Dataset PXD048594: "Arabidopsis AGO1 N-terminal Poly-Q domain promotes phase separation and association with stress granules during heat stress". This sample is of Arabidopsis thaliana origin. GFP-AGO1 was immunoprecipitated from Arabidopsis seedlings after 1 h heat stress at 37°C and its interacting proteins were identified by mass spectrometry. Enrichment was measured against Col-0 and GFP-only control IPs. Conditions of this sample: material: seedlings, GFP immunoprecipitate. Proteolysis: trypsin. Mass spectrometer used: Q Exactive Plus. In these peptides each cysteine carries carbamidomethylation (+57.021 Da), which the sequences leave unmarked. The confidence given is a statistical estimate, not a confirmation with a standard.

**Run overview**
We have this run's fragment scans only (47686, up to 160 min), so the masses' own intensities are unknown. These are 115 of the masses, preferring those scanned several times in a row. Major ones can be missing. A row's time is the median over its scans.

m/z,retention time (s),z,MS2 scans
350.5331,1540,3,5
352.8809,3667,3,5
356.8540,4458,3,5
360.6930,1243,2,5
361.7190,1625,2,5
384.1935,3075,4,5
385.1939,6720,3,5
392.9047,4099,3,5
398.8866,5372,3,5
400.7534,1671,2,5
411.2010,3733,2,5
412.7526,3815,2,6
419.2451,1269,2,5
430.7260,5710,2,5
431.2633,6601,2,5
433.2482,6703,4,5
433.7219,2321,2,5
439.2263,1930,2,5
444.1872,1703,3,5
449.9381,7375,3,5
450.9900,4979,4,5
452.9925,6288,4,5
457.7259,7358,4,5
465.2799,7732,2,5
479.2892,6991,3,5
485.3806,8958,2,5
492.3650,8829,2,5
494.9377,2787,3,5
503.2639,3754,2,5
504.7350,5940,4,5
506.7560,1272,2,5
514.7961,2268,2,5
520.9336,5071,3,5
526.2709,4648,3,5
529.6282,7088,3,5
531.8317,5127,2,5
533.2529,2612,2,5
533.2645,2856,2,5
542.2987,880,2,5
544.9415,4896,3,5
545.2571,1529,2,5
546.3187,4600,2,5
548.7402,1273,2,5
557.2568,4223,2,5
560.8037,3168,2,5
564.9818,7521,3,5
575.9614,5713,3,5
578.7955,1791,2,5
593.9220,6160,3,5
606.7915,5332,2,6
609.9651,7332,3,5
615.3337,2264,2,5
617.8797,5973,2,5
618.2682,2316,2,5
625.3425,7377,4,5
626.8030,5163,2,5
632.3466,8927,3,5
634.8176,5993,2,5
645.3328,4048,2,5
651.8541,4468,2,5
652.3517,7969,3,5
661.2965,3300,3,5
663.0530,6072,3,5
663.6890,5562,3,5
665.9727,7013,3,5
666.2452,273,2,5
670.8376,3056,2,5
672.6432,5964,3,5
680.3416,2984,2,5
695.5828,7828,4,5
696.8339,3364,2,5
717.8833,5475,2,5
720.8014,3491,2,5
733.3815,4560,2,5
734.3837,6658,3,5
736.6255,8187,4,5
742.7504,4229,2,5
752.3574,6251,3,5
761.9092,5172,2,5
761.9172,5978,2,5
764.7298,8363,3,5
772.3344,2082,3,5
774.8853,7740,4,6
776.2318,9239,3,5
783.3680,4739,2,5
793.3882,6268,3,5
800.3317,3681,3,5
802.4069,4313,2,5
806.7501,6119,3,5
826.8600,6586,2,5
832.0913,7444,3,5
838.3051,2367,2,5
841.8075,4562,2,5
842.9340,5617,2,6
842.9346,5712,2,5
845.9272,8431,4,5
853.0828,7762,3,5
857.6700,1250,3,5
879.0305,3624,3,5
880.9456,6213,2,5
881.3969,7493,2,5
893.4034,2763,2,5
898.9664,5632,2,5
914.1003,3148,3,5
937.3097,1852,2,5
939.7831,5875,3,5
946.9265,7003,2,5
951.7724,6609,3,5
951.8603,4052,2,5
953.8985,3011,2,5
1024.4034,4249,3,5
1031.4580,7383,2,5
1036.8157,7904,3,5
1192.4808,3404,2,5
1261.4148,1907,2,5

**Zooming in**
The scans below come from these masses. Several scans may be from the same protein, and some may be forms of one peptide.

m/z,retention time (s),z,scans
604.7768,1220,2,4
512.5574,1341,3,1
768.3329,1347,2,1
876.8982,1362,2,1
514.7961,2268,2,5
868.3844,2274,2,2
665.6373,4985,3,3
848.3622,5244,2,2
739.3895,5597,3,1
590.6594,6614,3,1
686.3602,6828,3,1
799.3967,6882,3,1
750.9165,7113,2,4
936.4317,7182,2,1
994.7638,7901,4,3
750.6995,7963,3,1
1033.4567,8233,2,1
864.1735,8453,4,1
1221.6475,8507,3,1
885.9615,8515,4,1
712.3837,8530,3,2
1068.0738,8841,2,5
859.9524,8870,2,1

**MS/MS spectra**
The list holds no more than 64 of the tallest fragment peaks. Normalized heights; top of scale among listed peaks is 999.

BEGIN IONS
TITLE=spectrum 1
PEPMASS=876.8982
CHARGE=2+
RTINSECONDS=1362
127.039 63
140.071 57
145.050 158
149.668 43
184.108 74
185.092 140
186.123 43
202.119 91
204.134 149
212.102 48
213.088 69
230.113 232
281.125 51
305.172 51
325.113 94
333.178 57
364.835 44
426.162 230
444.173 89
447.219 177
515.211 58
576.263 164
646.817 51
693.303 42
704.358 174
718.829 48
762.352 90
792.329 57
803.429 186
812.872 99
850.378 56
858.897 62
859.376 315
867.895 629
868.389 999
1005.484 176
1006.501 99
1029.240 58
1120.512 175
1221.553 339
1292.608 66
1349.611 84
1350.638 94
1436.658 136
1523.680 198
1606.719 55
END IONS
Putative peptide: QTSSGATDSDVKENEGK, near certain
Assignments:
m/z 204.134: y2
m/z 333.178: y3
m/z 447.219: y4
m/z 576.263: y5
m/z 704.358: y6
m/z 803.429: y7
m/z 1005.484: y9
m/z 1120.512: y10
m/z 1221.553: y11
m/z 1292.608: y12
m/z 1349.611: y13
m/z 1436.658: y14
m/z 718.829: y14(2+)
m/z 1523.680: y15
m/z 762.352: y15(2+)
m/z 812.872: y16(2+)
m/z 230.113: b2
m/z 186.123: y2-H2O
m/z 1606.719: y16-H2O
m/z 212.102: b2-H2O
m/z 213.088: b2-NH3
m/z 444.173: b5-NH3
m/z 515.211: b6-NH3
m/z 202.119: a2
m/z 867.895: parent-H2O(2+)
m/z 868.389: parent-NH3(2+)

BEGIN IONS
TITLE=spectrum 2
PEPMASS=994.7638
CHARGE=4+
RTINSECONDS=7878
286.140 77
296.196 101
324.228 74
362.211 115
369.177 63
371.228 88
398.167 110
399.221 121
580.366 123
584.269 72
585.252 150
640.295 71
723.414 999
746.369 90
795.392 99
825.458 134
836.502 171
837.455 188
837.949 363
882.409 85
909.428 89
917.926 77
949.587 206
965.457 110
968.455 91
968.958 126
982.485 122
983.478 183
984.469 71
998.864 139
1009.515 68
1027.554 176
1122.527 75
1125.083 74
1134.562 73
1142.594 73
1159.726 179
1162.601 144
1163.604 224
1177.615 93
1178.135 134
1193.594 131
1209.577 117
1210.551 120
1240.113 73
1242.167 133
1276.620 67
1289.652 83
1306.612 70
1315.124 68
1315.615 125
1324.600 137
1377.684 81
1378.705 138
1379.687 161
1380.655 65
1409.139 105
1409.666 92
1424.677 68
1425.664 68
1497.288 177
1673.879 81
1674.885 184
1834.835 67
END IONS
Putative peptide: TSPLPESN(deam)GVPEGNIESNVVISHEEEAPILIPTHGIAK, likely; else TSPLPESNGVPEGNIESNVVISHEEEAPILIPTHGIAK selected as M+1, long shot
Assignments (best match):
m/z 723.414: y7
m/z 362.211: y7(2+)
m/z 836.502: y8
m/z 949.587: y9
m/z 1159.726: y11
m/z 580.366: y11(2+)
m/z 1027.554: y19(2+)
m/z 1242.167: y23(2+)
m/z 1497.288: y28(2+)
m/z 286.140: b3
m/z 399.221: b4
m/z 983.478: b10
m/z 1209.577: b12
m/z 1380.655: b14
m/z 1409.139: b27(2+)
m/z 371.228: y4-NH3
m/z 965.457: b10-H2O
m/z 324.228: internal PIL
m/z 369.177: internal N(deam)GVP
m/z 398.167: internal PEGN
m/z 585.252: internal PESN(deam)GV
m/z 640.295: internal PEGNIE

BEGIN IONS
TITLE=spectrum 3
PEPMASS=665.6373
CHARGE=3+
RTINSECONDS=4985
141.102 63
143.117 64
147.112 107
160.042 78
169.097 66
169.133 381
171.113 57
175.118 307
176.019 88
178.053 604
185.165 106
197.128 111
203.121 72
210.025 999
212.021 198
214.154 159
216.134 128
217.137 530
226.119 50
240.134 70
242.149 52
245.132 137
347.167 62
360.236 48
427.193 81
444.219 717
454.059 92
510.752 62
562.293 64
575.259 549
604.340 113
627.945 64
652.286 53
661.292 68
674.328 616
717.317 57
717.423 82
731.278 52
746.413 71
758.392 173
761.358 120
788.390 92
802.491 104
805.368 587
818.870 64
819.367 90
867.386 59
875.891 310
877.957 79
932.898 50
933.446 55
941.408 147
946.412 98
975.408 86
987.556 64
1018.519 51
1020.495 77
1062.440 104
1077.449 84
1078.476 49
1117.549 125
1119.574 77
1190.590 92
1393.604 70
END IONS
Putative peptide: IMNDKDEESKMVMPGDR, near certain
Assignments:
m/z 175.118: y1
m/z 347.167: y3
m/z 444.219: y4
m/z 575.259: y5
m/z 674.328: y6
m/z 805.368: y7
m/z 1020.495: y9
m/z 510.752: y9(2+)
m/z 1393.604: y12
m/z 761.358: y13(2+)
m/z 818.870: y14(2+)
m/z 875.891: y15(2+)
m/z 941.408: y16(2+)
m/z 627.945: y16(3+)
m/z 245.132: b2
m/z 717.317: b6
m/z 975.408: b8
m/z 1062.440: b9
m/z 661.292: b11(2+)
m/z 427.193: y4-NH3
m/z 932.898: y16-NH3(2+)
m/z 652.286: b11-H2O(2+)
m/z 217.137: a2
m/z 216.134: internal SK
m/z 819.367: y14(2+) isotope

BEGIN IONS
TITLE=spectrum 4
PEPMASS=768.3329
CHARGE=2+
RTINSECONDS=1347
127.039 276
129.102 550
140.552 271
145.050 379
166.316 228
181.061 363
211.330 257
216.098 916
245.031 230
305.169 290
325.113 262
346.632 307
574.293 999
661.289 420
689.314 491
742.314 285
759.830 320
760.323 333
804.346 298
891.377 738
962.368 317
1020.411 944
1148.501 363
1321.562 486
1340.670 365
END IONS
Putative peptide: SQGDKESDDGVNER, near certain
Assignments:
m/z 574.293: y5
m/z 689.314: y6
m/z 804.346: y7
m/z 891.377: y8
m/z 1020.411: y9
m/z 1148.501: y10
m/z 216.098: b2
m/z 962.368: b9
m/z 759.830: parent-NH3(2+)

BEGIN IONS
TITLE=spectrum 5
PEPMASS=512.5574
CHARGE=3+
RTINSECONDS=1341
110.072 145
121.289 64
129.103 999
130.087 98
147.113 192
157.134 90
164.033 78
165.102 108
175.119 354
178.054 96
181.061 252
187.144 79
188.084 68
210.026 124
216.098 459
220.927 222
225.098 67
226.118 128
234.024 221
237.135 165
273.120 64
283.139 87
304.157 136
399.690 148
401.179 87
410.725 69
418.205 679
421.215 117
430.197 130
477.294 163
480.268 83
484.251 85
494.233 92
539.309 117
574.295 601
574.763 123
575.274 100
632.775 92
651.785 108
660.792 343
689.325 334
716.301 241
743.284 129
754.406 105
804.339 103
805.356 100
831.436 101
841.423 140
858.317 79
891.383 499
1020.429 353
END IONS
The same neutral mass as scan 4, at another charge and at about the same time. Recurring here: scan 4's b2, y5, y6, y8 and y9.
Putative peptide: SQGDKESDDGVNER, near certain
Assignments:
m/z 175.119: y1
m/z 418.205: y3
m/z 574.295: y5
m/z 689.325: y6
m/z 891.383: y8
m/z 1020.429: y9
m/z 574.763: y10(2+)
m/z 660.792: y12(2+)
m/z 216.098: b2
m/z 273.120: b3
m/z 401.179: y3-NH3
m/z 651.785: y12-H2O(2+)
m/z 716.301: y13-NH3(2+)
m/z 430.197: internal GDKE

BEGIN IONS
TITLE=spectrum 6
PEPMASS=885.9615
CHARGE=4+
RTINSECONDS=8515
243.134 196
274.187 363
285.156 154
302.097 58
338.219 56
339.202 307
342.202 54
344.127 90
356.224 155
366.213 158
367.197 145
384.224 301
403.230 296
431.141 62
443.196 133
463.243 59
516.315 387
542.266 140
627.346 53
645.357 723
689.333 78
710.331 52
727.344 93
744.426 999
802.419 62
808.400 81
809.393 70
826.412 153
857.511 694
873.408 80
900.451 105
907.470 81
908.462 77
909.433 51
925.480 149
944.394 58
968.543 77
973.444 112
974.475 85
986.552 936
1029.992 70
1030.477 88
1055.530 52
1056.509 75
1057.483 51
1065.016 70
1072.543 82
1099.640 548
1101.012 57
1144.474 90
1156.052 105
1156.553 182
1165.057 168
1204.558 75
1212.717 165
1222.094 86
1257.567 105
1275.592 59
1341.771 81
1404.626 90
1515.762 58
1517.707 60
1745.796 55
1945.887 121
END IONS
Putative peptide: QVGVPDMVVFLNKEDQVDDAELLELVELEVR, near certain
Assignments:
m/z 274.187: y2
m/z 403.230: y3
m/z 516.315: y4
m/z 645.357: y5
m/z 744.426: y6
m/z 857.511: y7
m/z 986.552: y8
m/z 1099.640: y9
m/z 1212.717: y10
m/z 1341.771: y11
m/z 285.156: b3
m/z 384.224: b4
m/z 727.344: b7
m/z 826.412: b8
m/z 925.480: b9
m/z 1072.543: b10
m/z 900.451: b16(2+)
m/z 1065.016: b19(2+)
m/z 1165.057: b21(2+)
m/z 627.346: y5-H2O
m/z 968.543: y8-H2O
m/z 366.213: b4-H2O
m/z 367.197: b4-NH3
m/z 808.400: b8-H2O
m/z 809.393: b8-NH3
m/z 907.470: b9-H2O
m/z 908.462: b9-NH3
m/z 1055.530: b10-NH3
m/z 1056.509: b19-NH3(2+)
m/z 1156.052: b21-H2O(2+)
m/z 243.134: internal EL
m/z 302.097: internal DDA
m/z 342.202: internal ELV
m/z 344.127: internal PDM
m/z 431.141: internal DDAE
m/z 443.196: internal VPDM
m/z 542.266: internal PDMVV
m/z 689.333: internal PDMVVF
m/z 1156.553: b21-H2O(2+) isotope

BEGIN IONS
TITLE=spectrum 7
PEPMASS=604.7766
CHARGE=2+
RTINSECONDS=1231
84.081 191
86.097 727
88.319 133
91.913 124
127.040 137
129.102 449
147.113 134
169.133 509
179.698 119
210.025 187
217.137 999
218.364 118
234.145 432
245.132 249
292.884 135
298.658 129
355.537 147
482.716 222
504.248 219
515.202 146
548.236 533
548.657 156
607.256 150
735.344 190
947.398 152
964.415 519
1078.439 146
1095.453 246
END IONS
Relative to scan 3, the neutral mass is about 786.35 Da lighter. The peaks in common include scan 3's b2. Shifted by that mass, divided by the ion's charge: that scan's y9 to 234.145 (y2 here), y12 to 607.256 (y5 here), y15(2+) to 482.716 (y8(2+) here), y16(2+) to 548.236 (y9(2+) here).
Putative peptide: IMNDKDEESK, near certain
Assignments:
m/z 147.113: y1
m/z 234.145: y2
m/z 607.256: y5
m/z 735.344: y6
m/z 964.415: y8
m/z 482.716: y8(2+)
m/z 1095.453: y9
m/z 548.236: y9(2+)
m/z 245.132: b2
m/z 129.102: y1-H2O
m/z 947.398: y8-NH3
m/z 1078.439: y9-NH3
m/z 217.137: a2
m/z 84.081: Imm-K-NH3
m/z 86.097: Imm-L/I

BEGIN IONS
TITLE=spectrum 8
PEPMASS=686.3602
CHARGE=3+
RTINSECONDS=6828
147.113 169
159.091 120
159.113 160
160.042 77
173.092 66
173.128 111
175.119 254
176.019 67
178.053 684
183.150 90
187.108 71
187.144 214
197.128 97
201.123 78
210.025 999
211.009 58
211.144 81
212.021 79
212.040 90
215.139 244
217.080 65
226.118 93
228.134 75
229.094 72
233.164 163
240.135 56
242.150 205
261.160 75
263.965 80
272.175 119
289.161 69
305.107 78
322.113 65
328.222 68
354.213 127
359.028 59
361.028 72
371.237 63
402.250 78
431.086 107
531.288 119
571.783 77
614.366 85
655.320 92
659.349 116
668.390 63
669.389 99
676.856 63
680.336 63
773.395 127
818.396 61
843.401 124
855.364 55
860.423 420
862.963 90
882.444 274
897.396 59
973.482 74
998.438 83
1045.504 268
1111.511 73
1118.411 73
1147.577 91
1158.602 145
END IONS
Putative peptide: GALLVNNLDSSISNQELNR, near certain
Assignments:
m/z 175.119: y1
m/z 289.161: y2
m/z 402.250: y3
m/z 531.288: y4
m/z 659.349: y5
m/z 773.395: y6
m/z 860.423: y7
m/z 1147.577: y10
m/z 242.150: b3
m/z 843.401: y7-NH3
Likely co-fragmented peptide: TLLYGGIYGYPR (2+, m/z 686.87): b2 215.139, b3 328.222, y5 655.320, y8 882.444, y9 1045.504, y10 1158.602

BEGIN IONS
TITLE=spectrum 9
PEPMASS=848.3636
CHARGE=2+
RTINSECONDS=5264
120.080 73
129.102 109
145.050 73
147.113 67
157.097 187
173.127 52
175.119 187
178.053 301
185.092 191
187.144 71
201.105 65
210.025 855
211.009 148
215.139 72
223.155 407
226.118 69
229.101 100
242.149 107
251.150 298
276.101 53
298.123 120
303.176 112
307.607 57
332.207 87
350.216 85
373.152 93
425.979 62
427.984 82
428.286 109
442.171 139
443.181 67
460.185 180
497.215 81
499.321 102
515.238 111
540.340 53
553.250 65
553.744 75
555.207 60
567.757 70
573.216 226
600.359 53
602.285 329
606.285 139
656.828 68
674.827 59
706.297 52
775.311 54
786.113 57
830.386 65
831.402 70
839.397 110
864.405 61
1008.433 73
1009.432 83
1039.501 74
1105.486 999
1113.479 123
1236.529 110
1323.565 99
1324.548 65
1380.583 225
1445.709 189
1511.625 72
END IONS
Putative peptide: SPMGSMPGSFDSPNER, very likely
Assignments:
m/z 175.119: y1
m/z 602.285: y5
m/z 1008.433: y9
m/z 1105.486: y10
m/z 553.250: y10(2+)
m/z 1236.529: y11
m/z 1323.565: y12
m/z 1380.583: y13
m/z 1511.625: y14
m/z 185.092: b2
m/z 373.152: b4
m/z 460.185: b5
m/z 298.123: b3-H2O
m/z 442.171: b5-H2O
m/z 573.216: b6-H2O
m/z 157.097: a2
m/z 276.101: internal MGS
m/z 120.080: Imm-F
m/z 1009.432: y9 isotope

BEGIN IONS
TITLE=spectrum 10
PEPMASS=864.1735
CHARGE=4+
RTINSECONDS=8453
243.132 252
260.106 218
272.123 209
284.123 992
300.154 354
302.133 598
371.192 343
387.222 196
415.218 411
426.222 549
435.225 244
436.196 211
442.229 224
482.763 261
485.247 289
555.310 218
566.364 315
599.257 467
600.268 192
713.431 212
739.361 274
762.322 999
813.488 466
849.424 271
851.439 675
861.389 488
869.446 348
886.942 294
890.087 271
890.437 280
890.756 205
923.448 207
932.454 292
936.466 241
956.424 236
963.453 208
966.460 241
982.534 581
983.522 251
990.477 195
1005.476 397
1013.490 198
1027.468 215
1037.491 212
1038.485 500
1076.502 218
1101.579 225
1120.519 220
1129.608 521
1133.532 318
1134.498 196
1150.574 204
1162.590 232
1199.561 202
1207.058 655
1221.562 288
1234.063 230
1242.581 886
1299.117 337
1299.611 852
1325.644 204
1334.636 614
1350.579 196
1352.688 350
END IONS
Putative peptide: ATEIAAEVALAFDEIRQTSSGATDSDVKENEGK selected as M+1, very likely
Assignments:
m/z 1005.476: y9
m/z 1120.519: y10
m/z 1221.562: y11
m/z 1133.532: y21(2+)
m/z 1207.058: y22(2+)
m/z 1242.581: y23(2+)
m/z 1299.117: y24(2+)
m/z 1334.636: y25(2+)
m/z 890.087: y25(3+)
m/z 1013.490: y29(3+)
m/z 302.133: b3
m/z 415.218: b4
m/z 1325.644: b26(2+)
m/z 1234.063: y23-NH3(2+)
m/z 284.123: b3-H2O
m/z 387.222: a4
m/z 272.123: internal AAE
m/z 300.154: internal AEV
m/z 371.192: internal AAEV
m/z 1299.611: y24(2+) isotope

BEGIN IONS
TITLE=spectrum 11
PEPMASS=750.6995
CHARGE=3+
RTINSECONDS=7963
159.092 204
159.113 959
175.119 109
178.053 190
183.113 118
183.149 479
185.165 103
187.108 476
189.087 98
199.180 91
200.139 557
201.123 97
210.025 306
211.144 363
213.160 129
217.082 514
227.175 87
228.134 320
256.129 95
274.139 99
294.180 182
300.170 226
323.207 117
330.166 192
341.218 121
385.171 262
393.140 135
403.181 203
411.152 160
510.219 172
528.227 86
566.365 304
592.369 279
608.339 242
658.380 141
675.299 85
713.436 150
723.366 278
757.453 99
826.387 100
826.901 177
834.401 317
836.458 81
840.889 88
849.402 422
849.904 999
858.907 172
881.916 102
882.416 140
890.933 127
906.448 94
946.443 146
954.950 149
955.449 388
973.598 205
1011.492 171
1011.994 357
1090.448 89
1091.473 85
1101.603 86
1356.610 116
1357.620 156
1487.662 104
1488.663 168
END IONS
Putative peptide: NLIEQAEQDYEKEKLN(deam)ER, long shot; else NLIEQAEQ(deam)DYEKEKLNER, long shot; else NLIEQ(deam)AEQDYEKEKLNER, long shot
Assignments (best match):
m/z 175.119: y1
m/z 826.901: y13(2+)
m/z 890.933: y14(2+)
m/z 955.449: y15(2+)
m/z 1011.994: y16(2+)
m/z 228.134: b2
m/z 341.218: b3
m/z 881.916: y14-H2O(2+)
m/z 882.416: y14-NH3(2+)
m/z 946.443: y15-H2O(2+)
m/z 323.207: b3-H2O
m/z 200.139: a2

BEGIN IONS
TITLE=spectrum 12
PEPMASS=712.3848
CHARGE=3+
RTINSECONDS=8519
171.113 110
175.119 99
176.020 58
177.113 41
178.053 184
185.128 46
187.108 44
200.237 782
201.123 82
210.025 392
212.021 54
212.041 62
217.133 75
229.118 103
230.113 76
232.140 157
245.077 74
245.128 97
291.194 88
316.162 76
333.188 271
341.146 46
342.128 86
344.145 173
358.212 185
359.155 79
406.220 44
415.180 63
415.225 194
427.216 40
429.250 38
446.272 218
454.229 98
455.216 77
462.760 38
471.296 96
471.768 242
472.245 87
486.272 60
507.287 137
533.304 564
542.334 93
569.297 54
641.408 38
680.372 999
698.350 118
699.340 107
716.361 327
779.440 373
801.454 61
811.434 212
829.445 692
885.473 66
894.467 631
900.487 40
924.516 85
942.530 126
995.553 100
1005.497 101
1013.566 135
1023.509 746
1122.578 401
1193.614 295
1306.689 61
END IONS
Putative peptide: QTELPFLLAVEDVFSITGR, near certain
Assignments:
m/z 175.119: y1
m/z 232.140: y2
m/z 333.188: y3
m/z 446.272: y4
m/z 533.304: y5
m/z 680.372: y6
m/z 779.440: y7
m/z 894.467: y8
m/z 1023.509: y9
m/z 1122.578: y10
m/z 1193.614: y11
m/z 1306.689: y12
m/z 230.113: b2
m/z 359.155: b3
m/z 472.245: b4
m/z 569.297: b5
m/z 716.361: b6
m/z 829.445: b7
m/z 942.530: b8
m/z 1013.566: b9
m/z 316.162: y3-NH3
m/z 429.250: y4-NH3
m/z 1005.497: y9-H2O
m/z 341.146: b3-H2O
m/z 342.128: b3-NH3
m/z 454.229: b4-H2O
m/z 455.216: b4-NH3
m/z 698.350: b6-H2O
m/z 699.340: b6-NH3
m/z 811.434: b7-H2O
m/z 924.516: b8-H2O
m/z 995.553: b9-H2O
m/z 801.454: a7
m/z 171.113: internal AV
m/z 185.128: internal LA
m/z 201.123: internal SI
m/z 217.133: internal PF-CO
m/z 229.118: internal VE
m/z 245.077: internal ED
m/z 245.128: internal PF
m/z 344.145: internal VED
m/z 358.212: internal LPF
m/z 415.180: internal AVED
m/z 471.296: internal LPFL
m/z 542.334: internal PFLLA

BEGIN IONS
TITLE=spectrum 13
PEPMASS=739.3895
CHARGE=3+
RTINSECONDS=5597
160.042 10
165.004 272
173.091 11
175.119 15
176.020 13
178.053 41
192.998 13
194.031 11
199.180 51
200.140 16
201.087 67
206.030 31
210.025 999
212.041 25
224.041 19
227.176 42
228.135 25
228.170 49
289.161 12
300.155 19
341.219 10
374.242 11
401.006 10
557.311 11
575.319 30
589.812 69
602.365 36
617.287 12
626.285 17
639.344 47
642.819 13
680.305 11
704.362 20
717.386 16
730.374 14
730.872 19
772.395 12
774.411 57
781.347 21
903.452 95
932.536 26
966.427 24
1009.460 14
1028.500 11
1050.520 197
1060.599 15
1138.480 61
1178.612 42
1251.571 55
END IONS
Putative peptide: KKQEEEQQQQGSSTLINLK, very likely
Assignments:
m/z 374.242: y3
m/z 932.536: y9
m/z 1060.599: y10
m/z 772.395: b6
m/z 1028.500: b8
m/z 642.819: b10(2+)
Likely co-fragmented peptide: AEVKFEGDTLVNR (2+, m/z 739.39): y1 175.119, b2 201.087, y2 289.161, b3 300.155, b5 575.319, y5 602.365, b6 704.362, y6 717.386, y7 774.411, y8 903.452, y9 1050.520, y10 1178.612

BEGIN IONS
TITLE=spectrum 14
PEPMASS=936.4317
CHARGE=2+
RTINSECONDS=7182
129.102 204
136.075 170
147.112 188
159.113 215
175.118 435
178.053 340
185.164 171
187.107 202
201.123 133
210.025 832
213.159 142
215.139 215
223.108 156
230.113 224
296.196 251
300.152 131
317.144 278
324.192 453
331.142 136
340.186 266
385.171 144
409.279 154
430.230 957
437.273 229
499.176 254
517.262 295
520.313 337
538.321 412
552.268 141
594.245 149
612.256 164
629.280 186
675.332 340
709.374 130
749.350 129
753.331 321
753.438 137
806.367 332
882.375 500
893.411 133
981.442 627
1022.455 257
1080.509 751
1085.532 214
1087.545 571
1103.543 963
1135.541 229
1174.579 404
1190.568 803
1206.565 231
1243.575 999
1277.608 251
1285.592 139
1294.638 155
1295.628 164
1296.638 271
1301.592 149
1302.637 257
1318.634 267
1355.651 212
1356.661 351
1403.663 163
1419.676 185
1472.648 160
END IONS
Putative peptide: SAENNLYVVEGMQFDR, very likely
Assignments:
m/z 175.118: y1
m/z 753.331: y6
m/z 882.375: y7
m/z 981.442: y8
m/z 1080.509: y9
m/z 1243.575: y10
m/z 1356.661: y11
m/z 629.280: b6
m/z 499.176: b5-NH3
m/z 612.256: b6-NH3
m/z 136.075: Imm-Y

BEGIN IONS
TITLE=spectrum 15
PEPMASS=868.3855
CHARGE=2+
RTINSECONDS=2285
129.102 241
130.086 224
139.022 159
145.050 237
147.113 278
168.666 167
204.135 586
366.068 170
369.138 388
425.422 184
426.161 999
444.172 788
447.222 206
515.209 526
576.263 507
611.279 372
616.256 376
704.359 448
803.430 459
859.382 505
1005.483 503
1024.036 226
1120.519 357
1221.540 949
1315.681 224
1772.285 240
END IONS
Against scan 1, this peptide measures about 17.03 Da lighter. Recurring here: scan 1's y2, y4, y5, y6, y7, y9, y10 and y11.
Putative peptide: (pyro)-QTSSGATDSDVKENEGK, near certain
Assignments:
m/z 147.113: y1
m/z 204.135: y2
m/z 447.222: y4
m/z 576.263: y5
m/z 704.359: y6
m/z 803.430: y7
m/z 1005.483: y9
m/z 1120.519: y10
m/z 1221.540: y11
m/z 611.279: y11(2+)
m/z 444.172: b5
m/z 515.209: b6
m/z 616.256: b7
m/z 129.102: y1-H2O
m/z 130.086: y1-NH3
m/z 369.138: b4-H2O
m/z 426.161: b5-H2O
m/z 859.382: parent-H2O(2+)

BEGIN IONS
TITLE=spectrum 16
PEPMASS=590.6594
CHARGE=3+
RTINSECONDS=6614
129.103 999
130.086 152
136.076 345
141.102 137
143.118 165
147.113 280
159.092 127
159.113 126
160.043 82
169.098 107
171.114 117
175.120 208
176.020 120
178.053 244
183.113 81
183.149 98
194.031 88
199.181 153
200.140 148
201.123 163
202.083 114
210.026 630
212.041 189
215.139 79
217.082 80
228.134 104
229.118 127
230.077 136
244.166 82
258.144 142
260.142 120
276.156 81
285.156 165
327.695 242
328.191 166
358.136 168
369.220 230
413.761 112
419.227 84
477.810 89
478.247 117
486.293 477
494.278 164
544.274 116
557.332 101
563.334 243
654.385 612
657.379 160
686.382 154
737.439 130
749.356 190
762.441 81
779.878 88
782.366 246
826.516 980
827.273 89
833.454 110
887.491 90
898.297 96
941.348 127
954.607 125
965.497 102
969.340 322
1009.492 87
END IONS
Putative peptide: NDQVDLMKPGATVILR, very likely
Assignments:
m/z 175.120: y1
m/z 826.516: y8
m/z 413.761: y8(2+)
m/z 954.607: y9
m/z 477.810: y9(2+)
m/z 657.379: y12(2+)
m/z 230.077: b2
m/z 358.136: b3
m/z 762.441: y14-NH3(2+)
m/z 202.083: a2

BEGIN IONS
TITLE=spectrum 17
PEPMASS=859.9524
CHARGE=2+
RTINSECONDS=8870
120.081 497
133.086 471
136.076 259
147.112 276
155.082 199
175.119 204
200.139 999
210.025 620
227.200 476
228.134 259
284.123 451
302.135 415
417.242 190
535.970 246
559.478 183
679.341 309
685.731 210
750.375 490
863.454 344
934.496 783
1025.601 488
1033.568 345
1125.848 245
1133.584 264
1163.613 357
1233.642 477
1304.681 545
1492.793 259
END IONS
Putative peptide: ATEIAAEVALAFDEIR, near certain
Assignments:
m/z 175.119: y1
m/z 417.242: y3
m/z 679.341: y5
m/z 750.375: y6
m/z 863.454: y7
m/z 934.496: y8
m/z 1033.568: y9
m/z 1233.642: y11
m/z 1304.681: y12
m/z 302.135: b3
m/z 155.082: b2-H2O
m/z 284.123: b3-H2O
m/z 120.081: Imm-F

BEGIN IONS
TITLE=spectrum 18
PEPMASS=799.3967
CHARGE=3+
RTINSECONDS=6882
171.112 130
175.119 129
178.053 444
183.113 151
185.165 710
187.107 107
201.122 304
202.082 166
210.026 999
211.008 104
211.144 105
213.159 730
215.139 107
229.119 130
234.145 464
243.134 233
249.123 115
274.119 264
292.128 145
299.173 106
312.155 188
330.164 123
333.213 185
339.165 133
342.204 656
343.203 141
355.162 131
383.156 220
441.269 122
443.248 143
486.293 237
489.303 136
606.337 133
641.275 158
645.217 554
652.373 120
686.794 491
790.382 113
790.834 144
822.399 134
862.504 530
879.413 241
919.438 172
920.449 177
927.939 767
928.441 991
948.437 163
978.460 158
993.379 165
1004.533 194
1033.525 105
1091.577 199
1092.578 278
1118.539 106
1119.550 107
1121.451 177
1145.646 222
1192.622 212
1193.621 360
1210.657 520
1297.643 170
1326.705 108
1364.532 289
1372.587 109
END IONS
Putative peptide: VLEVTPN(deam)GEMDPNHPLYGVSVK, toss-up
Assignments:
m/z 333.213: y3
m/z 489.303: y5
m/z 652.373: y6
m/z 862.504: y8
m/z 1210.657: y11
m/z 879.413: y16(2+)
m/z 927.939: y17(2+)
m/z 978.460: y18(2+)
m/z 213.159: b2
m/z 342.204: b3
m/z 441.269: b4
m/z 1193.621: y11-NH3
m/z 185.165: a2
m/z 312.155: internal EVT-H2O
m/z 330.164: internal EVT
m/z 443.248: internal LEVT
m/z 645.217: internal PN(deam)GEMD
m/z 928.441: y17(2+) isotope

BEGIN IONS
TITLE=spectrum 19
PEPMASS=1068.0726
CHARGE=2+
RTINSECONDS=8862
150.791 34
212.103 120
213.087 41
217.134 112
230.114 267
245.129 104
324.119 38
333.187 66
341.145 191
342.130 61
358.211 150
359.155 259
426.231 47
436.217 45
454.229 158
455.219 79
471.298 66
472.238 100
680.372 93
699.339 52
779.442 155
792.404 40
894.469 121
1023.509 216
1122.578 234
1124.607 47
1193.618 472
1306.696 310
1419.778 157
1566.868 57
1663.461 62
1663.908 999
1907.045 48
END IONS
Same neutral mass as scan 12, at another charge, but 6 min later. Shared peaks include that scan's y3, y6, y7, y8, y9, y10, y11 and y12.
Putative peptide: QTELPFLLAVEDVFSITGR, near certain
Assignments:
m/z 333.187: y3
m/z 680.372: y6
m/z 779.442: y7
m/z 894.469: y8
m/z 1023.509: y9
m/z 1122.578: y10
m/z 1193.618: y11
m/z 1306.696: y12
m/z 1419.778: y13
m/z 1566.868: y14
m/z 1663.908: y15
m/z 230.114: b2
m/z 359.155: b3
m/z 472.238: b4
m/z 212.103: b2-H2O
m/z 213.087: b2-NH3
m/z 341.145: b3-H2O
m/z 342.130: b3-NH3
m/z 454.229: b4-H2O
m/z 455.219: b4-NH3
m/z 699.339: b6-NH3
m/z 217.134: internal PF-CO
m/z 245.129: internal PF
m/z 358.211: internal LPF
m/z 471.298: internal LPFL

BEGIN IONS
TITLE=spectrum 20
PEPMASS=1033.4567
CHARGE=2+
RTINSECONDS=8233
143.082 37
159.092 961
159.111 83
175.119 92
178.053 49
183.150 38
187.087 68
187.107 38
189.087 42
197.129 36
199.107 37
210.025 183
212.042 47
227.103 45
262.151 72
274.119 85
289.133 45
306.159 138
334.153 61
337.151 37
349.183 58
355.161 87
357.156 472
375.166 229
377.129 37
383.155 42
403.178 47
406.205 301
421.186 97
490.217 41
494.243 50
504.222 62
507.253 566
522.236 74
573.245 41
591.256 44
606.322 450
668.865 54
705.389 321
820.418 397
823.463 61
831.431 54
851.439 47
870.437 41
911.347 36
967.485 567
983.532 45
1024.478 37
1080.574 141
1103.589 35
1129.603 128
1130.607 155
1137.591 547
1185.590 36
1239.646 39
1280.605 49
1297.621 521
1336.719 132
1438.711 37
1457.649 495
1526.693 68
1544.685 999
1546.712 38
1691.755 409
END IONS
Putative peptide: TSWFSCCGLFDVVTGSSR, near certain
Assignments:
m/z 175.119: y1
m/z 262.151: y2
m/z 349.183: y3
m/z 406.205: y4
m/z 507.253: y5
m/z 606.322: y6
m/z 705.389: y7
m/z 820.418: y8
m/z 967.485: y9
m/z 1080.574: y10
m/z 1137.591: y11
m/z 1297.621: y12
m/z 1457.649: y13
m/z 1544.685: y14
m/z 1691.755: y15
m/z 189.087: b2
m/z 375.166: b3
m/z 522.236: b4
m/z 1280.605: y12-NH3
m/z 357.156: b3-H2O
m/z 504.222: b4-H2O
m/z 591.256: b5-H2O
m/z 494.243: a4
m/z 274.119: internal SW
m/z 306.159: internal WF-CO
m/z 334.153: internal WF
m/z 403.178: internal SWF-H2O
m/z 421.186: internal SWF
m/z 159.092: Imm-W

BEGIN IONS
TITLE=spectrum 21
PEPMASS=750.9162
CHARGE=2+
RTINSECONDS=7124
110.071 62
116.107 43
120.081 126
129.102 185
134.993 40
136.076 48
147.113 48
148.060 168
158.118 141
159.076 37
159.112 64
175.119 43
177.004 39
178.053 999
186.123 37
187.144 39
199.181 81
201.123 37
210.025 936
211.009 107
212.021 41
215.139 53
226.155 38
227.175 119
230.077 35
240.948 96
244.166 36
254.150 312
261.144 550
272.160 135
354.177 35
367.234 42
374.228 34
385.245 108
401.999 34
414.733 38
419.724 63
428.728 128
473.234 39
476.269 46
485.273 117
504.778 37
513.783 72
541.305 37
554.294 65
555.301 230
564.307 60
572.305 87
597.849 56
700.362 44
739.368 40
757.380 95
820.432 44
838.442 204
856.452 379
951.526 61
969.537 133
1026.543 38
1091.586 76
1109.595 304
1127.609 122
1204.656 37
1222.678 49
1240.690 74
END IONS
Putative peptide: EGGKTVGAGVIGTILE, near certain
Assignments:
m/z 148.060: y1
m/z 261.144: y2
m/z 374.228: y3
m/z 473.234: b5
m/z 572.305: b6
m/z 700.362: b8
m/z 757.380: b9
m/z 856.452: b10
m/z 428.728: b10(2+)
m/z 969.537: b11
m/z 485.273: b11(2+)
m/z 513.783: b12(2+)
m/z 1127.609: b13
m/z 564.307: b13(2+)
m/z 1240.690: b14
m/z 354.177: b4-H2O
m/z 554.294: b6-H2O
m/z 739.368: b9-H2O
m/z 838.442: b10-H2O
m/z 419.724: b10-H2O(2+)
m/z 951.526: b11-H2O
m/z 476.269: b11-H2O(2+)
m/z 504.778: b12-H2O(2+)
m/z 1109.595: b13-H2O
m/z 555.301: b13-H2O(2+)
m/z 1222.678: b14-H2O
m/z 159.076: a2
m/z 186.123: internal GK
m/z 187.144: internal TI-CO
m/z 199.181: internal IL-CO
m/z 201.123: internal TV
m/z 215.139: internal TI
m/z 227.175: internal IL
m/z 254.150: internal IGT-H2O
m/z 272.160: internal IGT
m/z 385.245: internal IGTI

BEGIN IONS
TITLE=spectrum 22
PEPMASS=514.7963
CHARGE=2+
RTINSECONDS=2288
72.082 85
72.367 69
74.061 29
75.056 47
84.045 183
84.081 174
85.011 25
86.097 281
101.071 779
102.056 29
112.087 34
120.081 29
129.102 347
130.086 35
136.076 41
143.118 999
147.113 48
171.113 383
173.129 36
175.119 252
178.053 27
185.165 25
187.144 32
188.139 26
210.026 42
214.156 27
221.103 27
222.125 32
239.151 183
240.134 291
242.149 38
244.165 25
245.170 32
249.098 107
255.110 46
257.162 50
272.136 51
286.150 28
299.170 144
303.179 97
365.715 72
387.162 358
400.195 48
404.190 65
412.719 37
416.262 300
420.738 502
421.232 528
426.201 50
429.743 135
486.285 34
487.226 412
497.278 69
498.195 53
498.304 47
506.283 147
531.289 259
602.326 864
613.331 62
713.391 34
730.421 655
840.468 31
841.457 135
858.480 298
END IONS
Putative peptide: GIQKADIQR, near certain
Assignments:
m/z 175.119: y1
m/z 303.179: y2
m/z 416.262: y3
m/z 531.289: y4
m/z 602.326: y5
m/z 730.421: y6
m/z 365.715: y6(2+)
m/z 858.480: y7
m/z 429.743: y7(2+)
m/z 486.285: y8(2+)
m/z 171.113: b2
m/z 299.170: b3
m/z 498.304: b5
m/z 613.331: b6
m/z 286.150: y2-NH3
m/z 713.391: y6-NH3
m/z 840.468: y7-H2O
m/z 841.457: y7-NH3
m/z 420.738: y7-H2O(2+)
m/z 421.232: y7-NH3(2+)
m/z 143.118: a2
m/z 506.283: parent-NH3(2+)
m/z 214.156: internal IQ-CO
m/z 242.149: internal IQ
m/z 257.162: internal QK
m/z 84.045: Imm-Q-NH3
m/z 84.081: Imm-K-NH3
m/z 86.097: Imm-L/I
m/z 101.071: Imm-Q
m/z 112.087: Imm-R-NH3

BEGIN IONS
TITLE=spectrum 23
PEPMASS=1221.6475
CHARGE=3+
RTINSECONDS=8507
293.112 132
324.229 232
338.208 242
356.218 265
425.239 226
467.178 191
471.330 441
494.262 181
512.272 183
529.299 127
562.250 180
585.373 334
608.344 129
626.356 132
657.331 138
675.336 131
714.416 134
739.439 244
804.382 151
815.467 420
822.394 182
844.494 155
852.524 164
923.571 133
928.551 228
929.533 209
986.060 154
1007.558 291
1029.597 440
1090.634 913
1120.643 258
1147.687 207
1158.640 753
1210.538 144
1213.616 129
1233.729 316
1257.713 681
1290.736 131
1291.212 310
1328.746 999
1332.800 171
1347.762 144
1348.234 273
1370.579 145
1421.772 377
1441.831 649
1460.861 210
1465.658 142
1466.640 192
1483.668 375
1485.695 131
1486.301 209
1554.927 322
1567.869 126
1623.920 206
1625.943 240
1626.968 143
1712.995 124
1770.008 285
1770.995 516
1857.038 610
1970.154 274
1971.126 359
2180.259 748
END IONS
Putative peptide: ELLSSYEFNGDDIPIISGSALLAVETLTENPKVK, very likely
Assignments:
m/z 471.330: y4
m/z 585.373: y5
m/z 714.416: y6
m/z 815.467: y7
m/z 928.551: y8
m/z 1029.597: y9
m/z 1158.640: y10
m/z 1257.713: y11
m/z 1328.746: y12
m/z 1441.831: y13
m/z 1554.927: y14
m/z 1625.943: y15
m/z 1712.995: y16
m/z 1770.008: y17
m/z 1857.038: y18
m/z 2180.259: y21
m/z 1090.634: y21(2+)
m/z 356.218: b3
m/z 822.394: b7
m/z 1370.579: b12
m/z 1483.668: b13
m/z 338.208: b3-H2O
m/z 425.239: b4-H2O
m/z 512.272: b5-H2O
m/z 675.336: b6-H2O
m/z 804.382: b7-H2O
m/z 1465.658: b13-H2O
m/z 1466.640: b13-NH3
m/z 293.112: internal YE
m/z 324.229: internal IPI
m/z 467.178: internal SSYE
Likely co-fragmented peptide: DGVSEGQFYQVLLYELDAIRK (2+, m/z 1222.14): y7 844.494, y8 1007.558, y9 1120.643, b11 1210.538, y10 1233.729, y11 1332.800, y12 1460.861, y13 1623.920, y14 1770.995

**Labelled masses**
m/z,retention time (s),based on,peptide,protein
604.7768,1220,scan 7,IMNDKDEESK,TUFA
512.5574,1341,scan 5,SQGDKESDDGVNER,hypothetical protein (A0A7G2EYD8)
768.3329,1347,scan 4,SQGDKESDDGVNER,hypothetical protein (A0A7G2EYD8)
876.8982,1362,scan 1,QTSSGATDSDVKENEGK,hypothetical protein (A0A7G2EYD8)
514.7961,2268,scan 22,GIQKADIQR,TUFA
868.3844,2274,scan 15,(pyro)-QTSSGATDSDVKENEGK,hypothetical protein (A0A7G2EYD8)
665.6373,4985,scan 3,IMNDKDEESKMVMPGDR,TUFA
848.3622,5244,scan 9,SPMGSMPGSFDSPNER,ML1
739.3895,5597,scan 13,KKQEEEQQQQGSSTLINLK,hypothetical protein (A0A7G2EYD8)
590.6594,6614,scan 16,NDQVDLMKPGATVILR,At4g28440
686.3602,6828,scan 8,GALLVNNLDSSISNQELNR,ML1
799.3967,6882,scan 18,VLEVTPN(deam)GEMDPNHPLYGVSVK (uncertain),"At1g24800, if the peptide is right"
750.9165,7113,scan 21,EGGKTVGAGVIGTILE,TUFA
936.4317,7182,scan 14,SAENNLYVVEGMQFDR,CPN60B1 (or a close relative)
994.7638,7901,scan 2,TSPLPESN(deam)GVPEGNIESNVVISHEEEAPILIPTHGIAK (uncertain),hypothetical protein (A0A7G2EYD8)
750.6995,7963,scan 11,NLIEQAEQDYEKEKLN(deam)ER (only a guess),"CPN60B1 (or a close relative), if the peptide is right"
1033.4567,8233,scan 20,TSWFSCCGLFDVVTGSSR,hypothetical protein (A0A7G2EYD8)
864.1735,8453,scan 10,ATEIAAEVALAFDEIRQTSSGATDSDVKENEGK selected as M+1,hypothetical protein (A0A7G2EYD8)
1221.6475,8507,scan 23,ELLSSYEFNGDDIPIISGSALLAVETLTENPKVK,TUFA
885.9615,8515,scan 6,QVGVPDMVVFLNKEDQVDDAELLELVELEVR,TUFA
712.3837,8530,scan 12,QTELPFLLAVEDVFSITGR,TUFA
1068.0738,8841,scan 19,QTELPFLLAVEDVFSITGR,TUFA
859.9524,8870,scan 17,ATEIAAEVALAFDEIR,hypothetical protein (A0A7G2EYD8)

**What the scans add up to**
- Scans 1, 2, 4, 5, 10, 13, 15, 17 and 20: 7 peptides of hypothetical protein (At4g18070, A0A7G2EYD8). These scans cover residues 13-31, 39-52, 173-243 and 245-262 of its 262 residues.
- Scans 3, 6, 7, 12, 19, 21, 22 and 23: 7 peptides of Elongation factor Tu, chloroplastic (TUFA, P17745). These scans cover residues 192-256, 283-301, 358-366, 422-438 and 461-476 of its 476 residues.
- Scans 8 and 9: 2 peptides of Protein MEI2-like 1 (ML1, Q8W4I9). These scans cover residues 302-320 and 693-708 of its 915 residues.